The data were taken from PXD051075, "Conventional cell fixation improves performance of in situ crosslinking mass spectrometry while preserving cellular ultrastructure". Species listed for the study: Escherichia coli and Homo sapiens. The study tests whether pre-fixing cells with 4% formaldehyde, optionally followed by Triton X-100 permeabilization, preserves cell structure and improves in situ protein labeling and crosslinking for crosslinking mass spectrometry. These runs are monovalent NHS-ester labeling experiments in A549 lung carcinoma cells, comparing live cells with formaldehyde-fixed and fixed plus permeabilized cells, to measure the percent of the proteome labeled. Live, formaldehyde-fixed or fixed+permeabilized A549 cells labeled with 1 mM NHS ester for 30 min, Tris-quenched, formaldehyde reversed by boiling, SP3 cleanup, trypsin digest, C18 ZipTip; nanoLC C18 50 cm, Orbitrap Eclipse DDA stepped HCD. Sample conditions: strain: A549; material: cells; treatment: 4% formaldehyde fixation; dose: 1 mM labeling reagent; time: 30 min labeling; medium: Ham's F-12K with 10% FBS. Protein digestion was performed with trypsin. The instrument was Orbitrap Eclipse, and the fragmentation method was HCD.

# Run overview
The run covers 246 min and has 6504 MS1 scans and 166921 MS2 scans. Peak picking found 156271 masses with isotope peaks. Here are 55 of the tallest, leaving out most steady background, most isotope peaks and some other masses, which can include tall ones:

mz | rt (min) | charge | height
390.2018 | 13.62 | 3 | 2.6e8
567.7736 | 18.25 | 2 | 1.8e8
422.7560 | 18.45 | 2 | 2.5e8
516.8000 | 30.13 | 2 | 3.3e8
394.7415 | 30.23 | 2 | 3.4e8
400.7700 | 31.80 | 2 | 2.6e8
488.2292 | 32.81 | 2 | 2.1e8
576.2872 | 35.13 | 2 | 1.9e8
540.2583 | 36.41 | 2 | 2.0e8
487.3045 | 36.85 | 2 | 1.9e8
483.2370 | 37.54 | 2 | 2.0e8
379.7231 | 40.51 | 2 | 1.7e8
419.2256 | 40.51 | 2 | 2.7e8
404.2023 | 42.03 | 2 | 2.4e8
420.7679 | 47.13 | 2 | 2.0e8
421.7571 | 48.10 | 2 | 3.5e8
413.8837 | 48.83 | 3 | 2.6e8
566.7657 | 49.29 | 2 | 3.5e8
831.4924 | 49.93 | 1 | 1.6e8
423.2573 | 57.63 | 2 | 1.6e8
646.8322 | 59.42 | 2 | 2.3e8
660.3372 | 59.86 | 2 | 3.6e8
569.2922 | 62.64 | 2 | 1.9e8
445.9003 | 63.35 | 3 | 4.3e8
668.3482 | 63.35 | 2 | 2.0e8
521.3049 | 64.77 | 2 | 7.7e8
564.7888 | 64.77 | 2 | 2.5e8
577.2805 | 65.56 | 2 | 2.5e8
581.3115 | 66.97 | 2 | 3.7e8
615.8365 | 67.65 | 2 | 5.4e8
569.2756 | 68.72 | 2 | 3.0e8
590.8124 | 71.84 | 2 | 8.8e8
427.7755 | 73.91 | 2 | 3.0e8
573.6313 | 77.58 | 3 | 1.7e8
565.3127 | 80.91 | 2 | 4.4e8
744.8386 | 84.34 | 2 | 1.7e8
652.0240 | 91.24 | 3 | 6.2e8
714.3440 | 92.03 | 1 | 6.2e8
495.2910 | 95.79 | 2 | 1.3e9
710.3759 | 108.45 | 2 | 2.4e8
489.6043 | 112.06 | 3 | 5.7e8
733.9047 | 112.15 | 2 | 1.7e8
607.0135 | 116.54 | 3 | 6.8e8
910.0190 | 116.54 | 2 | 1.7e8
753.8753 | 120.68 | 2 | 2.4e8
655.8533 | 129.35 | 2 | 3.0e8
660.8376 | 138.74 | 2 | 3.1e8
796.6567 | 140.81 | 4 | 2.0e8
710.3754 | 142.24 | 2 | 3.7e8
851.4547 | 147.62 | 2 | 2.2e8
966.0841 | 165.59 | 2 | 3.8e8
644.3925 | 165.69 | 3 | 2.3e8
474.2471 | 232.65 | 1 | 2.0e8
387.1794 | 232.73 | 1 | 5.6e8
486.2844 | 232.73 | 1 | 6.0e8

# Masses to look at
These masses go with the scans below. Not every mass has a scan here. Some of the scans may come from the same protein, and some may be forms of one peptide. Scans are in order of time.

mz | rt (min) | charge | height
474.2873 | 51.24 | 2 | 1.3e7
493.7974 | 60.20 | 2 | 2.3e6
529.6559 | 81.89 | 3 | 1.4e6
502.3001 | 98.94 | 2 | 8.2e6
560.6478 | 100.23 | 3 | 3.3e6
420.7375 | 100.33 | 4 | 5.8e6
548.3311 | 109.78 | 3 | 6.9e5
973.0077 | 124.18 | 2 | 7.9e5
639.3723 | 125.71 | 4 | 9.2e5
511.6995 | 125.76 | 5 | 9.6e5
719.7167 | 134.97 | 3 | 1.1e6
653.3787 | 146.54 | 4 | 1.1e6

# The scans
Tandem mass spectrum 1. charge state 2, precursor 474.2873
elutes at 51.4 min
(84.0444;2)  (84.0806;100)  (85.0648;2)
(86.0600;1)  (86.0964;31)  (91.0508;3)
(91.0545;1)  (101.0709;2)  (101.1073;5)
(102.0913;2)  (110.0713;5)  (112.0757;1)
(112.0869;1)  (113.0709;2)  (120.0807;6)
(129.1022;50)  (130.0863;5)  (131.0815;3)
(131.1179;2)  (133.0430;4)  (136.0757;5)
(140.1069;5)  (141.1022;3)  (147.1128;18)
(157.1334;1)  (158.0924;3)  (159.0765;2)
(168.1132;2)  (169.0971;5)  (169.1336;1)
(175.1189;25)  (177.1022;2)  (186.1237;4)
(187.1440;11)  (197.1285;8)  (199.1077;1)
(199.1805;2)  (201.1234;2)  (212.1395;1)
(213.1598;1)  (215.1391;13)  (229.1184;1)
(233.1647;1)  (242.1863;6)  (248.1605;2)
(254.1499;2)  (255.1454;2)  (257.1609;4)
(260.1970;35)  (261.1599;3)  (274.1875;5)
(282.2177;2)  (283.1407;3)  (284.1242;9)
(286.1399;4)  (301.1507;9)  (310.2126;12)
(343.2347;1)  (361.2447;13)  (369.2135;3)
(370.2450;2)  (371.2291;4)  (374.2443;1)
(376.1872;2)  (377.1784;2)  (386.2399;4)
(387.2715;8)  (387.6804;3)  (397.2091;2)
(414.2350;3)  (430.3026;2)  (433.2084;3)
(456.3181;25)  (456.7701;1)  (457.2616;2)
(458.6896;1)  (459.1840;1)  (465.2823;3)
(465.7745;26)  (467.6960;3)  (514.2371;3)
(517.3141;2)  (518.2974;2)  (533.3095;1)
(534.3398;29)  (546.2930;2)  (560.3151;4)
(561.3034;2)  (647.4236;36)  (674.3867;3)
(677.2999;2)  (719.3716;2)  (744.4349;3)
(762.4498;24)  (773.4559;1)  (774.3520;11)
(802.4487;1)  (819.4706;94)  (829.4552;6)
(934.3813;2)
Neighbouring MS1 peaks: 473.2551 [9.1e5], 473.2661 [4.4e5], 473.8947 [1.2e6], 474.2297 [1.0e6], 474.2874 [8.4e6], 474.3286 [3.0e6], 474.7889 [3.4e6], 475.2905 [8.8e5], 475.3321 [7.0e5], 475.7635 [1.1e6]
Labelled peaks: immonium K-NH3 84.0806, immonium L/I 86.0964, a1 101.1073, immonium R-NH3 112.0869, immonium F 120.0807, y1-NH3 158.0924, b2-H2O 168.1132, b2-NH3 169.0971, y1 175.1189, b2 186.1237, b4-NH3^2 199.1077, int. DI-CO 201.1234, int. LV 213.1598, int. DI 229.1184, int. IF-CO 233.1647, y2-NH3 257.1609, int. IF 261.1599, y2 274.1875, b3-H2O 283.1407, b3-NH3 284.1242, int. GDI 286.1399, b3 301.1507, y3-NH3 370.2450, int. IFL 374.2443, int. DIF 376.1872, a4 386.2399, y3 387.2715, b4-NH3 397.2091, b4 414.2350, int. GDIF 433.2084, parent-H2O^2 465.2823, parent-NH3^2 465.7745, y4-NH3 517.3141, a5 533.3095, y4 534.3398, b5 561.3034, y5 647.4236, b6 674.3867, y6-H2O 744.4349, y6 762.4498, b7 773.4559, y7-NH3 802.4487, y7 819.4706
Candidate peptides:
1. KGDIFLVR 99%
From: Transitional endoplasmic reticulum ATPase (VCP, P55072)

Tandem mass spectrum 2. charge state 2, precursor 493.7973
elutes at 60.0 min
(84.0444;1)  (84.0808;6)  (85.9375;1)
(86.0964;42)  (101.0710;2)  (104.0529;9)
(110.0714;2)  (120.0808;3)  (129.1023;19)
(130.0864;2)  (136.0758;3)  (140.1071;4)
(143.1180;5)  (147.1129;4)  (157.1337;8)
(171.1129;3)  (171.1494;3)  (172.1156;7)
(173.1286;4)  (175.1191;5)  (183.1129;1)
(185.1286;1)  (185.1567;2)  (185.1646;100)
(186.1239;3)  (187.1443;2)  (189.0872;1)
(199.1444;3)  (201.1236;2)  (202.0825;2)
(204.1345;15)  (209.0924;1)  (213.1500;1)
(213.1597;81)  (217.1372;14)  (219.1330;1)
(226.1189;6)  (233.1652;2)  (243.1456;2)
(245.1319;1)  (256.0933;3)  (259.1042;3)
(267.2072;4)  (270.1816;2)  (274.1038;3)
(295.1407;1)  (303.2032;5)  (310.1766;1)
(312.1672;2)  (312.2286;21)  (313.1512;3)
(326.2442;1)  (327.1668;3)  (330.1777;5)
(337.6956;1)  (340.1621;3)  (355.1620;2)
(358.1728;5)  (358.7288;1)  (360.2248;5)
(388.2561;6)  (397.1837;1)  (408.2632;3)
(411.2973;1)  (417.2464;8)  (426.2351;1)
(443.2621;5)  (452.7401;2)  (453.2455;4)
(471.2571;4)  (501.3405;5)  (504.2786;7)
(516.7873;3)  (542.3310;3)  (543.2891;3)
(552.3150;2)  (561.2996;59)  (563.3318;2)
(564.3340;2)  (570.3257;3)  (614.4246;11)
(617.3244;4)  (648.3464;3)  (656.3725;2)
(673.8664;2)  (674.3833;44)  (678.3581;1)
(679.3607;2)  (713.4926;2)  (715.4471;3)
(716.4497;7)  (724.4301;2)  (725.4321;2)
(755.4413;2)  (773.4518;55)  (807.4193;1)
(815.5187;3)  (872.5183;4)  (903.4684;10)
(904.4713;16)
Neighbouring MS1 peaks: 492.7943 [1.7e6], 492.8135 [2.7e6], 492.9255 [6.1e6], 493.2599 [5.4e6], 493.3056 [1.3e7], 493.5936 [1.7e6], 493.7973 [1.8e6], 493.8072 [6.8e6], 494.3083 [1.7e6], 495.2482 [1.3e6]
Labelled peaks: immonium K-NH3 84.0808, immonium L/I 86.0964, y1-H2O 129.1023, y1-NH3 130.0864, y1 147.1129, y2-H2O 186.1239, y2 204.1345, b3-H2O 256.0933, b3 274.1038, b4-H2O 355.1620, y3 388.2561, y4 501.3405, y5 614.4246, y6 713.4926
Candidate peptides:
1. GDTVLLK(+56.03)GK 40%
2. something else 60%
From: Transitional endoplasmic reticulum ATPase (VCP, P55072), if the peptide is right

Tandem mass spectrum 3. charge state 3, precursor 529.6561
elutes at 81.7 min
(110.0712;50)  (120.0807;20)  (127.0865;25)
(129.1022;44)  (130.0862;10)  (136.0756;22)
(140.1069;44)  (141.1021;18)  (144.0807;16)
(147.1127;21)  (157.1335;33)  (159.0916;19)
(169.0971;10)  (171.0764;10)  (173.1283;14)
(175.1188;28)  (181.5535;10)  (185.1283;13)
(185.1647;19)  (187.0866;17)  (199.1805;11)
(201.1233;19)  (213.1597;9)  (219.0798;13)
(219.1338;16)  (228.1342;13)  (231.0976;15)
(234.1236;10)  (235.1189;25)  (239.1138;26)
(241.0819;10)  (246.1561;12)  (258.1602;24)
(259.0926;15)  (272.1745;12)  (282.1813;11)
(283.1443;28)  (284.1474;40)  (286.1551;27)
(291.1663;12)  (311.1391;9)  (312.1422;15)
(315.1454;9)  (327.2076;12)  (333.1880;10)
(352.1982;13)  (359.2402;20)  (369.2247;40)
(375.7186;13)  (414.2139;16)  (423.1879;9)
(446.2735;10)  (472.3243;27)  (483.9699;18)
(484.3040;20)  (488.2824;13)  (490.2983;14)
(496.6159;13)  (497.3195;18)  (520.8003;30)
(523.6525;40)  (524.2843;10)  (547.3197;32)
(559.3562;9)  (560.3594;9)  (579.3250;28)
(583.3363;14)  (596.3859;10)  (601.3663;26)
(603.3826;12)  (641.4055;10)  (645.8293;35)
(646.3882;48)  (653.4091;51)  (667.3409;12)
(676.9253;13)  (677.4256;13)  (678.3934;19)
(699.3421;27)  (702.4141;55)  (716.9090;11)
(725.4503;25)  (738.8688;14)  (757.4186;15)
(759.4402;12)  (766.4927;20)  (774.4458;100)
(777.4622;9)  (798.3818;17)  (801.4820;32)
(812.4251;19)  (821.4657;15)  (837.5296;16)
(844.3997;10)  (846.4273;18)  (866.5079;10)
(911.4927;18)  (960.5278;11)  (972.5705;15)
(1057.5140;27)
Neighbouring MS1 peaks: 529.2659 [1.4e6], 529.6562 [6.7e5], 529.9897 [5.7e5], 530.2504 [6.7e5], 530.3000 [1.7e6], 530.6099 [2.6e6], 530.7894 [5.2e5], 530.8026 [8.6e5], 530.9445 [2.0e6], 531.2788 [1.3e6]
Labelled peaks: immonium H 110.0712, immonium F 120.0807, y1 175.1188, b2 235.1189, y2 272.1745, int. PAL 282.1813, y6^2 327.2076, y3-NH3 352.1982, y3 369.2247, b6^2 375.7186, y13^3 483.9699, y13^3+i 484.3040, y4 497.3195, parent-H2O^3 523.6525, y5 596.3859, y11^2 641.4055, y6 653.4091, y12^2 676.9253, y12^2+i 677.4256, y13^2 725.4503, y7 766.4927, b7 821.4657, y8 837.5296
Candidate peptides:
1. HPALFK(+56.03)AIGVKPPR 85%
2. something else 15%
From: Transitional endoplasmic reticulum ATPase (VCP, P55072)

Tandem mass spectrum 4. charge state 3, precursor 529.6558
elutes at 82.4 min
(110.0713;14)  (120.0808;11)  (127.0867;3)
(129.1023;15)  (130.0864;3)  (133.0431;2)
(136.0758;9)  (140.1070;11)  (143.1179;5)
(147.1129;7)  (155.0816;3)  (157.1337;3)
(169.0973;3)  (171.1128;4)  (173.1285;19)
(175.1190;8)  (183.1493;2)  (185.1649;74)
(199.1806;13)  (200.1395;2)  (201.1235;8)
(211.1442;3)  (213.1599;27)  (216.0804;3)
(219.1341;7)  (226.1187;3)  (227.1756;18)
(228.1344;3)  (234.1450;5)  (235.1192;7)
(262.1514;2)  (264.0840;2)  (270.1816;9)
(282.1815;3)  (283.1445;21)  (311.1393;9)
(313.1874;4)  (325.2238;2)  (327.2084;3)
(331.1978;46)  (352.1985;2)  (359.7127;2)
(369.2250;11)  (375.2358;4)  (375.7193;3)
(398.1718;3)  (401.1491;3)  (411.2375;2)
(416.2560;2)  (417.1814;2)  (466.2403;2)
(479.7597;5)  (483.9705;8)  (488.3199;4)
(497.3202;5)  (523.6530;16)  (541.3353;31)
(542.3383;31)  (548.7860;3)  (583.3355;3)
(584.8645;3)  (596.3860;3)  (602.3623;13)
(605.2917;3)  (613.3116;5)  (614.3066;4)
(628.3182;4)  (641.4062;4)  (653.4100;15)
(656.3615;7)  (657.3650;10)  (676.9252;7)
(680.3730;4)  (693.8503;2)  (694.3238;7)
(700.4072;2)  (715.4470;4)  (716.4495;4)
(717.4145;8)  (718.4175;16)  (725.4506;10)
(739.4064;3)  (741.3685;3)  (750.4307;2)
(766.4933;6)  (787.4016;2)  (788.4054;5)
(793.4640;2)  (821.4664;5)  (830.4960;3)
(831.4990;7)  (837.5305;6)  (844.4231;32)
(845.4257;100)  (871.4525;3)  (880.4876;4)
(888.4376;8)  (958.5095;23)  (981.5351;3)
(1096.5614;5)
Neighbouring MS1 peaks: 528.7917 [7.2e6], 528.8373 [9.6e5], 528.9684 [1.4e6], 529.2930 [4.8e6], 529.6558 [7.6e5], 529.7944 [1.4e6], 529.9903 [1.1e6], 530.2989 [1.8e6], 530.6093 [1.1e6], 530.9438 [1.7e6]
The same precursor as scan 3. Recurring here: scan 3's y6, y6^2, y7, y8, y11^2, y12^2, y13^2 and y13^3.
Labelled peaks: immonium H 110.0713, immonium F 120.0808, y1 175.1190, b2 235.1192, y6^2 327.2084, y3-NH3 352.1985, y3 369.2250, y7-NH3^2 375.2358, b6^2 375.7193, b7^2 411.2375, y13^3 483.9705, y4 497.3202, parent-H2O^3 523.6530, y10^2 584.8645, y5 596.3860, y11^2 641.4062, y6 653.4100, y12^2 676.9252, y13^2 725.4506, b6 750.4307, y7 766.4933, b7 821.4664, y8 837.5305
Candidate peptides:
1. HPALFK(+56.03)AIGVKPPR 75%
2. something else 25%
From: Transitional endoplasmic reticulum ATPase (VCP, P55072), if the peptide is right

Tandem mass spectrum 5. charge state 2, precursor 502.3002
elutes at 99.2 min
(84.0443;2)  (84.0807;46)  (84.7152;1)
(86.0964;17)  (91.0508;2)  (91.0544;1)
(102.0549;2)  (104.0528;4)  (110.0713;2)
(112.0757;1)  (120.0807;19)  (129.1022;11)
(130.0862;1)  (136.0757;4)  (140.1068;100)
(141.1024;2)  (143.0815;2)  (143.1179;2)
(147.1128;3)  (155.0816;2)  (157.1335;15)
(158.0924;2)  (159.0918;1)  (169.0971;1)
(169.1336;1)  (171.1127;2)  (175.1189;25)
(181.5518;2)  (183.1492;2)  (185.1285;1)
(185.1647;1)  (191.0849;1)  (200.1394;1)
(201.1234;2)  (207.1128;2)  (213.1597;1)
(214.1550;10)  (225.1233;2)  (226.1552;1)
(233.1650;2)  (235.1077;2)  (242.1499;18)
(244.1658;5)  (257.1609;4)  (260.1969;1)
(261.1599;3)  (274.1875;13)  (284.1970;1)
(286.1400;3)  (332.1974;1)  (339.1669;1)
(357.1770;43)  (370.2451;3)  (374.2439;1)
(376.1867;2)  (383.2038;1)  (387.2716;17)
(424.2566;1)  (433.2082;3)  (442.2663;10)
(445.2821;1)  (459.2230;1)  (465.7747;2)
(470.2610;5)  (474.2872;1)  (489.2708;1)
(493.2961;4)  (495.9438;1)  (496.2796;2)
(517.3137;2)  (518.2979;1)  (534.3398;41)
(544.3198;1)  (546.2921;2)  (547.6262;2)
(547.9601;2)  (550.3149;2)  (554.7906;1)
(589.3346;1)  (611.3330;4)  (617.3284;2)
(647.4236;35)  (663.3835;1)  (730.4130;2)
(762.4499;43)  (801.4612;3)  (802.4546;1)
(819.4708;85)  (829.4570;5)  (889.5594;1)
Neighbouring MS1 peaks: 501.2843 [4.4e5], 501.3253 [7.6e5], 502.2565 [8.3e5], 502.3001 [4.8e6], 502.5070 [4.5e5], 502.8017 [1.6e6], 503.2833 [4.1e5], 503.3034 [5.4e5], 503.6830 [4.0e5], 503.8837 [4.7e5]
Against scan 1, this peptide measures about 56.03 Da heavier. Shared peaks include that scan's y1, y2, y3, y4, y5, y6 and y7. Moved by the same mass: scan 1's b2 to 242.1499, b3 to 357.1770, b4 to 470.2610, b5 to 617.3284, b6 to 730.4130.
Labelled peaks: immonium L/I 86.0964, immonium F 120.0807, a1 157.1335, y1-NH3 158.0924, y1 175.1189, int. LV-CO 185.1647, int. LV 213.1597, a2 214.1550, b2-NH3 225.1233, int. IF-CO 233.1650, b2 242.1499, y2-NH3 257.1609, int. IF 261.1599, y2 274.1875, int. GDI 286.1400, b3-H2O 339.1669, b3 357.1770, y3-NH3 370.2451, int. IFL 374.2439, int. DIF 376.1867, y3 387.2716, int. GDIF 433.2082, a4 442.2663, b4 470.2610, int. DIFL 489.2708, parent-H2O^2 493.2961, y4-NH3 517.3137, y4 534.3398, a5 589.3346, b5 617.3284, y5 647.4236, b6 730.4130, y6 762.4499, y7-H2O 801.4612, y7 819.4708
Candidate peptides:
1. K(+56.03)GDIFLVR 85%
2. something else 15%
From: Transitional endoplasmic reticulum ATPase (VCP, P55072)

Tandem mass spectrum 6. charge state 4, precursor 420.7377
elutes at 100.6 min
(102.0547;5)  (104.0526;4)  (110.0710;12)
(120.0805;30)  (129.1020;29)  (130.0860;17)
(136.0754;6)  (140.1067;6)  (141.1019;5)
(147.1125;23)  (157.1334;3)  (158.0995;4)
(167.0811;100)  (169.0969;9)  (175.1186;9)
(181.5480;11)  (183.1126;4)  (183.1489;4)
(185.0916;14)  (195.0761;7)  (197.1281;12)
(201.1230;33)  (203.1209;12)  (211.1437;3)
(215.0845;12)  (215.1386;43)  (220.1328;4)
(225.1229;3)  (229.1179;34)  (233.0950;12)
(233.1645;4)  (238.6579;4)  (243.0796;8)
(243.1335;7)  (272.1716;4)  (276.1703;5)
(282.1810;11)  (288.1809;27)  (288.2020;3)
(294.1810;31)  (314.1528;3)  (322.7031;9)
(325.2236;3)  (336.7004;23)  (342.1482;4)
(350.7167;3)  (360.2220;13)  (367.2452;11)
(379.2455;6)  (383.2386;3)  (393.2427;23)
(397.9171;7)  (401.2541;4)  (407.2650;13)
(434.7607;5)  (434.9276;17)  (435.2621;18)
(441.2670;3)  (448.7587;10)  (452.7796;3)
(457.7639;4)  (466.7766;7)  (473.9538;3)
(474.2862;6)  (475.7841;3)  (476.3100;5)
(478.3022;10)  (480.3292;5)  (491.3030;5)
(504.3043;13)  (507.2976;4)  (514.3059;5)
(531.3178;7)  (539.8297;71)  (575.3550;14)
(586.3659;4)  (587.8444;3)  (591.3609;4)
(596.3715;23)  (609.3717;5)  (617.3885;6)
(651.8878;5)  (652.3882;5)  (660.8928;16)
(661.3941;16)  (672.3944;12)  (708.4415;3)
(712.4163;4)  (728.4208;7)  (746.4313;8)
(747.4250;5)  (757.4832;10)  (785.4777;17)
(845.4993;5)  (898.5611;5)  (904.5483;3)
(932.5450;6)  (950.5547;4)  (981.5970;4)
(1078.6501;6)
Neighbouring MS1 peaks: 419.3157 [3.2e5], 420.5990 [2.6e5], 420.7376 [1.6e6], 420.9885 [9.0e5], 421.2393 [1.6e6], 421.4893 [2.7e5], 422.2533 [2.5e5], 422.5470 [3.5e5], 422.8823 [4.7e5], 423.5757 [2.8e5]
Labelled peaks: a1 102.0547, immonium M 104.0526, immonium H 110.0710, immonium F 120.0805, y1-H2O 129.1020, y1-NH3 130.0860, y1 147.1125, a2 233.0950, b2-H2O 243.0796, y2-H2O 276.1703, int. PAL 282.1810, y5^2 288.1809, y2 294.1810, b3-H2O 342.1482, y9^3 360.2220, int. PLR 367.2452, y10^3 397.9171, y3 407.2650, y7^2 434.7607, y12^3 473.9538, y4 478.3022, int. LPLR 480.3292, y8^2 491.3030, int. PLRH 504.3043, y9-NH3^2 531.3178, y9^2 539.8297, y5 575.3550, y10^2 596.3715, y11-H2O^2 651.8878, y11-H2O^2+i 652.3882, y11^2 660.8928, y11^2+i 661.3941, int. PLRHPA 672.3944, y6 712.4163, y8 981.5970, y9 1078.6501
Candidate peptides:
1. EMVELPLRHPALFK 99%
From: Transitional endoplasmic reticulum ATPase (VCP, P55072)

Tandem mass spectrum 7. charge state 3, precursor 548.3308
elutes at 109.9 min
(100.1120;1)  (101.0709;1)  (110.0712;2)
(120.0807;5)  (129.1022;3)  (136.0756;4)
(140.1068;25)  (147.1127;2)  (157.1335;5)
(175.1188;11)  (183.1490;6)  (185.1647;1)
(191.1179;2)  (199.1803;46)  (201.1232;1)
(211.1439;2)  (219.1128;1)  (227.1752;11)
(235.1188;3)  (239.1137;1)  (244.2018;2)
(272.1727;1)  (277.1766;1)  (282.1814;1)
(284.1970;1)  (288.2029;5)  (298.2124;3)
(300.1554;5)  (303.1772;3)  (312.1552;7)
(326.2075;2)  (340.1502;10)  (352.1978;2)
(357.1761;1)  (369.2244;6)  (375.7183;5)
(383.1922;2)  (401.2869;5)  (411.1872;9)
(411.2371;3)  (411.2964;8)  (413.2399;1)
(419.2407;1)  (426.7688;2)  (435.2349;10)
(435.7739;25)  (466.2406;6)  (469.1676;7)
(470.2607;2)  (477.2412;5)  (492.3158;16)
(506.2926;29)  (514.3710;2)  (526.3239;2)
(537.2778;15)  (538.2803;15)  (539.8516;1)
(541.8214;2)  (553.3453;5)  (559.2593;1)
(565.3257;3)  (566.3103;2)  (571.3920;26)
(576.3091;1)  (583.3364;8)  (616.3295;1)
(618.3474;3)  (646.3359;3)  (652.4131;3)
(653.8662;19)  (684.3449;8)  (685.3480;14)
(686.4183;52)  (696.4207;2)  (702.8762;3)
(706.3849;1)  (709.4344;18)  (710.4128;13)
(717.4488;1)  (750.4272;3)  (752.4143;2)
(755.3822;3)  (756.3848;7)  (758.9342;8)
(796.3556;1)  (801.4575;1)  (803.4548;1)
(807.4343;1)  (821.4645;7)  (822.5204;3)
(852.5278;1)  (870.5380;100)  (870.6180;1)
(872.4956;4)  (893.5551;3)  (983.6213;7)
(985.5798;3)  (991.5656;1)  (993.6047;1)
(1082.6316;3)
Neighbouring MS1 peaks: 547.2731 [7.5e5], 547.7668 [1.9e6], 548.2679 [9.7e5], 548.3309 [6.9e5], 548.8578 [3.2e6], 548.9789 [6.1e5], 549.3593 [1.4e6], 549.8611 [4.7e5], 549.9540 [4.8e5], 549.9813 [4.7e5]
Compared with scan 3, this peptide measures about 56.02 Da heavier. Shared peaks include scan 3's b2, b6^2, b7, y1, y2 and y3. Moved by the same mass: that scan's y4 to 553.3453, y5 to 652.4131, y6 to 709.4344, y7 to 822.5204, y8 to 893.5551.
Labelled peaks: immonium H 110.0712, immonium F 120.0807, y1 175.1188, b2 235.1188, y2 272.1727, y4^2 277.1766, y3-NH3 352.1978, y3 369.2244, b6^2 375.7183, b7^2 411.2371, b4 419.2407, y4 553.3453, b5 566.3103, y5 652.4131, y12-NH3^2 696.4207, y6 709.4344, b6 750.4272, b7-H2O 803.4548, b7 821.4645, y7 822.5204, y8 893.5551, b9 991.5656
Candidate peptides:
1. HPALFK(+56.03)AIGVK(+56.03)PPR 75%
2. something else 25%
From: Transitional endoplasmic reticulum ATPase (VCP, P55072), if the peptide is right

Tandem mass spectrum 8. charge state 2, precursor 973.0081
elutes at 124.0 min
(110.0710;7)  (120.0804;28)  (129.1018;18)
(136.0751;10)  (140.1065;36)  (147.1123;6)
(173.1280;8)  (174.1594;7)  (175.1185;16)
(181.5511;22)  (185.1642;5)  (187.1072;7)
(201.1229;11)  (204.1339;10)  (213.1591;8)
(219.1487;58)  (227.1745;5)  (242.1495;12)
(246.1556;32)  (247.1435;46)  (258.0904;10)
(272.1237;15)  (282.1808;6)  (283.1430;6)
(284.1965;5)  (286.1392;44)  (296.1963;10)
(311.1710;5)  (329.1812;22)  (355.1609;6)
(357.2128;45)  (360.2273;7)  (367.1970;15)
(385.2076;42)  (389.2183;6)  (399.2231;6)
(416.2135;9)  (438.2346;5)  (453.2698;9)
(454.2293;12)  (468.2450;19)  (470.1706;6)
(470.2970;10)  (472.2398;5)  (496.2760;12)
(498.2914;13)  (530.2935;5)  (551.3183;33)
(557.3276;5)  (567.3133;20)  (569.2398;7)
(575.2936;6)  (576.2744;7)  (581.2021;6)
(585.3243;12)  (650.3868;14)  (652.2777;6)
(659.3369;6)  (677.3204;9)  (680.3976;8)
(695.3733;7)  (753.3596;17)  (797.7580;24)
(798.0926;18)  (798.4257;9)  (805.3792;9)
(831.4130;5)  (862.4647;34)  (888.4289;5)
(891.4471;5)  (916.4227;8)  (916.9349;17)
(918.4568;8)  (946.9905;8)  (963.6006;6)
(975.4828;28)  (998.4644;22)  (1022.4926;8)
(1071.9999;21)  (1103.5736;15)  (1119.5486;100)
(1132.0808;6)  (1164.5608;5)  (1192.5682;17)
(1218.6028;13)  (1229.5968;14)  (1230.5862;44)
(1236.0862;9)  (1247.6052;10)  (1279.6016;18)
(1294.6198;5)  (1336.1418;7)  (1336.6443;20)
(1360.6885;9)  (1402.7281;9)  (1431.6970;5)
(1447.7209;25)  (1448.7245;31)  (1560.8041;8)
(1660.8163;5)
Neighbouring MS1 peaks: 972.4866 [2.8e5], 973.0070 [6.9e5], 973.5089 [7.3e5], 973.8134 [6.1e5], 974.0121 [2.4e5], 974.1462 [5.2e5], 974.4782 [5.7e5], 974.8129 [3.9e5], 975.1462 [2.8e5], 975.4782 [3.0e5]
Labelled peaks: y1-H2O 129.1018, immonium Y 136.0751, y1 147.1123, y2-NH3 187.1072, y2 204.1339, int. GDV 272.1237, b3 286.1392, int. SIQ-H2O 311.1710, int. SIQ 329.1812, a4 357.2128, y3 367.1970, b4 385.2076, int. DVK(+56.03) 399.2231, int. PC(+57.02)PD 470.1706, a5 470.2970, int. PDVK(+56.03) 496.2760, b5 498.2914, y4 551.3183, a6 557.3276, b6-H2O 567.3133, int. PC(+57.02)PDV 569.2398, b6 585.3243, y5 650.3868, int. PDVK(+56.03)Y 659.3369, b7-H2O 680.3976, int. PC(+57.02)PDVK(+56.03) 753.3596, y7 862.4647, b16-NH3^2 891.4471, y8 1022.4926, y9 1119.5486, y10-H2O 1229.5968, y10-NH3 1230.5862, y10 1247.6052, y11 1360.6885, y12 1447.7209, y12+i 1448.7245, y13 1560.8041
Candidate peptides:
1. LGDVISIQPC(+57.02)PDVK(+56.03)YGK 90%
From: Transitional endoplasmic reticulum ATPase (VCP, P55072)

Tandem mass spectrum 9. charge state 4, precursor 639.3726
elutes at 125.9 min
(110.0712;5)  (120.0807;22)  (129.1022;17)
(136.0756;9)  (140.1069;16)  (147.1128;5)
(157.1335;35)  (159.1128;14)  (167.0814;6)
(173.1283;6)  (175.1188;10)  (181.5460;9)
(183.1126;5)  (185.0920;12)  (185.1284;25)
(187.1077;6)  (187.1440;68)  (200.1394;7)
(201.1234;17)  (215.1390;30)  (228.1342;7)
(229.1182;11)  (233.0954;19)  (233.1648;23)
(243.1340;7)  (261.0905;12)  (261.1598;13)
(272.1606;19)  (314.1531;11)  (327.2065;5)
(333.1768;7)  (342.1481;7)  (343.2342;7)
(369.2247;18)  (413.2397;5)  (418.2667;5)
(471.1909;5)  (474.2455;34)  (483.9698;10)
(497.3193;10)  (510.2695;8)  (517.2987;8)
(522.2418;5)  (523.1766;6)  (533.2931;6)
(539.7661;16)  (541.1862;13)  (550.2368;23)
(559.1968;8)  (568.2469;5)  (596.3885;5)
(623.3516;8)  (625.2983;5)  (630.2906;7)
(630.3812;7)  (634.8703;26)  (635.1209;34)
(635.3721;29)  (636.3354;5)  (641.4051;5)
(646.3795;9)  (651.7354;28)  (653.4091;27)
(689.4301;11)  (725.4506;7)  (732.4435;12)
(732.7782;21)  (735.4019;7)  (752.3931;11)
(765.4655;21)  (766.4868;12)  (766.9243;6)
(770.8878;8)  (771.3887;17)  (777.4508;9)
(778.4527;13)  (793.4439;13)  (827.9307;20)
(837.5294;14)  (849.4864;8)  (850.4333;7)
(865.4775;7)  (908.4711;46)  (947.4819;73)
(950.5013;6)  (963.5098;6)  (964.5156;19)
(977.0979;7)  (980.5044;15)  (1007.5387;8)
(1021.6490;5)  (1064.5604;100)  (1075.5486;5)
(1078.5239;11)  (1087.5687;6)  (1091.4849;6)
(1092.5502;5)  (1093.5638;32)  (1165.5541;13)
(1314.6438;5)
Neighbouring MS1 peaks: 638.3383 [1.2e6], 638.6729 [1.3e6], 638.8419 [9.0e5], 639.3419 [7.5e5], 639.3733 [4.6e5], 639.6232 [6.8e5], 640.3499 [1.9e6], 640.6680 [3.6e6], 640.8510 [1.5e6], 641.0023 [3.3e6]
Relative to scan 3, the neutral mass is about 967.51 Da heavier. Recurring here: scan 3's y5, y6, y6^2, y7, y8, y11^2, y13^2 and y13^3.
Labelled peaks: immonium H 110.0712, immonium F 120.0807, y1 175.1188, a2 233.0954, b2 261.0905, y6^2 327.2065, b3-H2O 342.1481, y3 369.2247, b4-H2O 471.1909, y13^3 483.9698, y4 497.3193, y5 596.3885, parent-H2O^4 634.8703, parent-NH3^4 635.1209, parent-NH3^4+i 635.3721, y11^2 641.4051, y17^3 651.7354, y6 653.4091, y18^3 689.4301, y13^2 725.4506, y19^3 732.4435, y19^3+i 732.7782, y20^3 765.4655, y7 766.4868, y8 837.5294, y17^2 977.0979, y9 1021.6490, b9-H2O 1087.5687
Candidate peptides:
1. EMVELPLRHPALFK(+56.03)AIGVKPPR 90%
From: Transitional endoplasmic reticulum ATPase (VCP, P55072)

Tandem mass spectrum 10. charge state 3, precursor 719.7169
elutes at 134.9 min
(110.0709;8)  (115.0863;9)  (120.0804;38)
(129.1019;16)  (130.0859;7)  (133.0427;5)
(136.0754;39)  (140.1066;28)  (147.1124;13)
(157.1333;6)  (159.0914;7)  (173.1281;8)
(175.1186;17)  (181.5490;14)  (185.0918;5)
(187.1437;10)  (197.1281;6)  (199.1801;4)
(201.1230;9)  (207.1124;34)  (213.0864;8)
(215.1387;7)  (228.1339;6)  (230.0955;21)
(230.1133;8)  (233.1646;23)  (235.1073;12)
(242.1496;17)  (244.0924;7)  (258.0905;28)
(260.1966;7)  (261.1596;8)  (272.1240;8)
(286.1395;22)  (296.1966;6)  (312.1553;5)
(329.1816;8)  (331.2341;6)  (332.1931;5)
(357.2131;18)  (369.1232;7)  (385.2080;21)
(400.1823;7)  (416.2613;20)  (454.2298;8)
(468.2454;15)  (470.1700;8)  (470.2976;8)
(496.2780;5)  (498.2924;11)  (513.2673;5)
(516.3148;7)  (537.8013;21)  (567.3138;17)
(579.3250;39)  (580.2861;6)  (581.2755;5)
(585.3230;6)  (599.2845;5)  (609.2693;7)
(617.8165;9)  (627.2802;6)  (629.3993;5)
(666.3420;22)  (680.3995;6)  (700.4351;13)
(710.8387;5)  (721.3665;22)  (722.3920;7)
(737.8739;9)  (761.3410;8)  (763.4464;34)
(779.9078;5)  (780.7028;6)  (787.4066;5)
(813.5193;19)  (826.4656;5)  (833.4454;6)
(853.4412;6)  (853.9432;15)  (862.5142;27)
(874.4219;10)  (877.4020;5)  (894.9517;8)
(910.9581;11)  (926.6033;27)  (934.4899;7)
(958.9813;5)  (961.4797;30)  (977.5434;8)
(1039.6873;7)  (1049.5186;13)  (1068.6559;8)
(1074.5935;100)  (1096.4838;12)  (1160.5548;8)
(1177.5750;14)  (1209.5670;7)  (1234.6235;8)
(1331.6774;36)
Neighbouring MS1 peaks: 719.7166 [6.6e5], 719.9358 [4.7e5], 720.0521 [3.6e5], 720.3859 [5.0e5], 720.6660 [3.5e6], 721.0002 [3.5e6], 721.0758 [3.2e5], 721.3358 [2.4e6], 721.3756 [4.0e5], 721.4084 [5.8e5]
Compared with scan 8, this peptide measures about 212.13 Da heavier. The peaks in common include scan 8's b3, b4, b5 and b6. Shifted by that mass: scan 8's y2 to 416.2613 (y3 here), y3 to 579.3250 (y4 here), y4 to 763.4464 (y5 here), y5 to 862.5142 (y6 here), y7 to 1074.5935 (y8 here).
Labelled peaks: immonium C(cam) 133.0427, immonium Y 136.0754, y1 175.1186, int. GDV 272.1240, b3 286.1395, int. PDV 312.1553, int. SIQ 329.1816, a4 357.2131, b4 385.2080, y3 416.2613, int. PC(+57.02)PD 470.1700, a5 470.2976, int. PDVK(+56.03) 496.2780, b5 498.2924, y8^2 537.8013, b6-H2O 567.3138, y4 579.3250, b6 585.3230, y9^2 617.8165, y10^2 666.3420, b7-H2O 680.3995, y11-H2O^2 721.3665, y5 763.4464, b8 826.4656, y6 862.5142, y7 977.5434, y8 1074.5935, y9 1234.6235, y10 1331.6774
Candidate peptides:
1. LGDVISIQPC(+57.02)PDVK(+56.03)YGK(+56.03)R 90%
From: Transitional endoplasmic reticulum ATPase (VCP, P55072)

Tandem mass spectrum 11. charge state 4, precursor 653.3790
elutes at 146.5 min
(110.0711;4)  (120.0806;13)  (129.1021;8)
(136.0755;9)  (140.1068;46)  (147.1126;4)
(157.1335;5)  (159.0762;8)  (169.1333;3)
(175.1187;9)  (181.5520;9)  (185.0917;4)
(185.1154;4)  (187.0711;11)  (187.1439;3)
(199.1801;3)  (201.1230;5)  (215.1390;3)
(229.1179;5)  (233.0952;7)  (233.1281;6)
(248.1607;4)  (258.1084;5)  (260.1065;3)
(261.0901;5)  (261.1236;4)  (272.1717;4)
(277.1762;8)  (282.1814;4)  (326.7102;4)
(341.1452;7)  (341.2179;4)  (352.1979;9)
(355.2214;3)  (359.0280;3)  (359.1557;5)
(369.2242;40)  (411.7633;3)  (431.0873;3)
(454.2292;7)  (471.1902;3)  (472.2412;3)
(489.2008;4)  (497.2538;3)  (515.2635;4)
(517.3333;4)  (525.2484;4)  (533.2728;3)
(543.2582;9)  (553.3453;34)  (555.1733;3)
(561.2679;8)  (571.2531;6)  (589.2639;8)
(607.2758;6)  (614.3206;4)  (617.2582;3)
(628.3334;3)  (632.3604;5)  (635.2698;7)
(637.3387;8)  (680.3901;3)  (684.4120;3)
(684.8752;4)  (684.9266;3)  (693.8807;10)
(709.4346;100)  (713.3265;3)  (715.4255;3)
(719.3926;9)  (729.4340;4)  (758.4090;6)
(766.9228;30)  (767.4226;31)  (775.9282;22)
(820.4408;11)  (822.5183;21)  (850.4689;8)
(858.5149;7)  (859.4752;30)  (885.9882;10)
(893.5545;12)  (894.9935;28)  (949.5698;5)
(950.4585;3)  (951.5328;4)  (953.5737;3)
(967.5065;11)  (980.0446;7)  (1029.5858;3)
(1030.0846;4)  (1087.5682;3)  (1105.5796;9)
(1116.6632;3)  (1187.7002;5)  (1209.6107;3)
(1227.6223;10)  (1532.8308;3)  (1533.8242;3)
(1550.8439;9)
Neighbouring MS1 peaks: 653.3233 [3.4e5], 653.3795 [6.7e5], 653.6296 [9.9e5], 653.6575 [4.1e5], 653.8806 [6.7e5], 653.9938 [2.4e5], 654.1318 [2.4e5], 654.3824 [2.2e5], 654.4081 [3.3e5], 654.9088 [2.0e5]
Against scan 9, the neutral mass is about 56.03 Da heavier. Recurring here: scan 9's b2, y1 and y3. Shifted by that mass, divided by the ion's charge: that scan's y4 to 553.3453, y6 to 709.4346, y6^2 to 355.2214, y7 to 822.5183, y8 to 893.5545.
Labelled peaks: immonium H 110.0711, immonium F 120.0806, y1 175.1187, y3^2 185.1154, int. VE-CO 201.1230, int. VE 229.1179, a2 233.0952, b2 261.0901, y2 272.1717, y4^2 277.1762, int. K(+56.03)P 282.1814, y5^2 326.7102, int. GVK(+56.03) 341.2179, y3-NH3 352.1979, y6^2 355.2214, y3 369.2242, y7^2 411.7633, b4-H2O 471.1902, b4 489.2008, y4 553.3453, b11-H2O^2 628.3334, b11^2 637.3387, int. PALFK(+56.03)A 684.4120, b12-H2O^2 684.8752, b12^2 693.8807, y6 709.4346, b13-H2O^2 758.4090, y7 822.5183, b14-H2O^2 850.4689, b14^2 859.4752, b15-H2O^2 885.9882, y8 893.5545, b15^2 894.9935, b16^2 951.5328, b17^2 980.0446, b18^2 1029.5858, b18^2+i 1030.0846, b9-H2O 1087.5682, b9 1105.5796, b13 1533.8242
Candidate peptides:
1. EMVELPLRHPALFK(+56.03)AIGVK(+56.03)PPR 90%
From: Transitional endoplasmic reticulum ATPase (VCP, P55072)

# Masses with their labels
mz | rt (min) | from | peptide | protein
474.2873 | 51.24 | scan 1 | KGDIFLVR | VCP
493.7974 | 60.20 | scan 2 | GDTVLLK(+56.03)GK (only a guess) | VCP, if the peptide is right
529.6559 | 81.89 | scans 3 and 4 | HPALFK(+56.03)AIGVKPPR | VCP
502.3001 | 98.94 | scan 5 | K(+56.03)GDIFLVR | VCP
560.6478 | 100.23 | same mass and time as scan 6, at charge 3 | EMVELPLRHPALFK | VCP
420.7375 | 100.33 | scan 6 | EMVELPLRHPALFK | VCP
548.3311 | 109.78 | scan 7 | HPALFK(+56.03)AIGVK(+56.03)PPR (uncertain) | VCP, if the peptide is right
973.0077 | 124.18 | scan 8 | LGDVISIQPC(+57.02)PDVK(+56.03)YGK | VCP
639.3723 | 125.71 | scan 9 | EMVELPLRHPALFK(+56.03)AIGVKPPR | VCP
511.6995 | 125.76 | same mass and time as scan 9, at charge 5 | EMVELPLRHPALFK(+56.03)AIGVKPPR | VCP
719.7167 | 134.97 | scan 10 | LGDVISIQPC(+57.02)PDVK(+56.03)YGK(+56.03)R | VCP
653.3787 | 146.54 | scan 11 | EMVELPLRHPALFK(+56.03)AIGVK(+56.03)PPR | VCP

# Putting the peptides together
- Scans 1, 3, 5, 6, 8, 9, 10 and 11: 6 peptides of Transitional endoplasmic reticulum ATPase (VCP, P55072). These scans cover residues 96-113, 148-155 and 218-239 of its 806 residues. Scans 2, 4 and 7 may belong here too.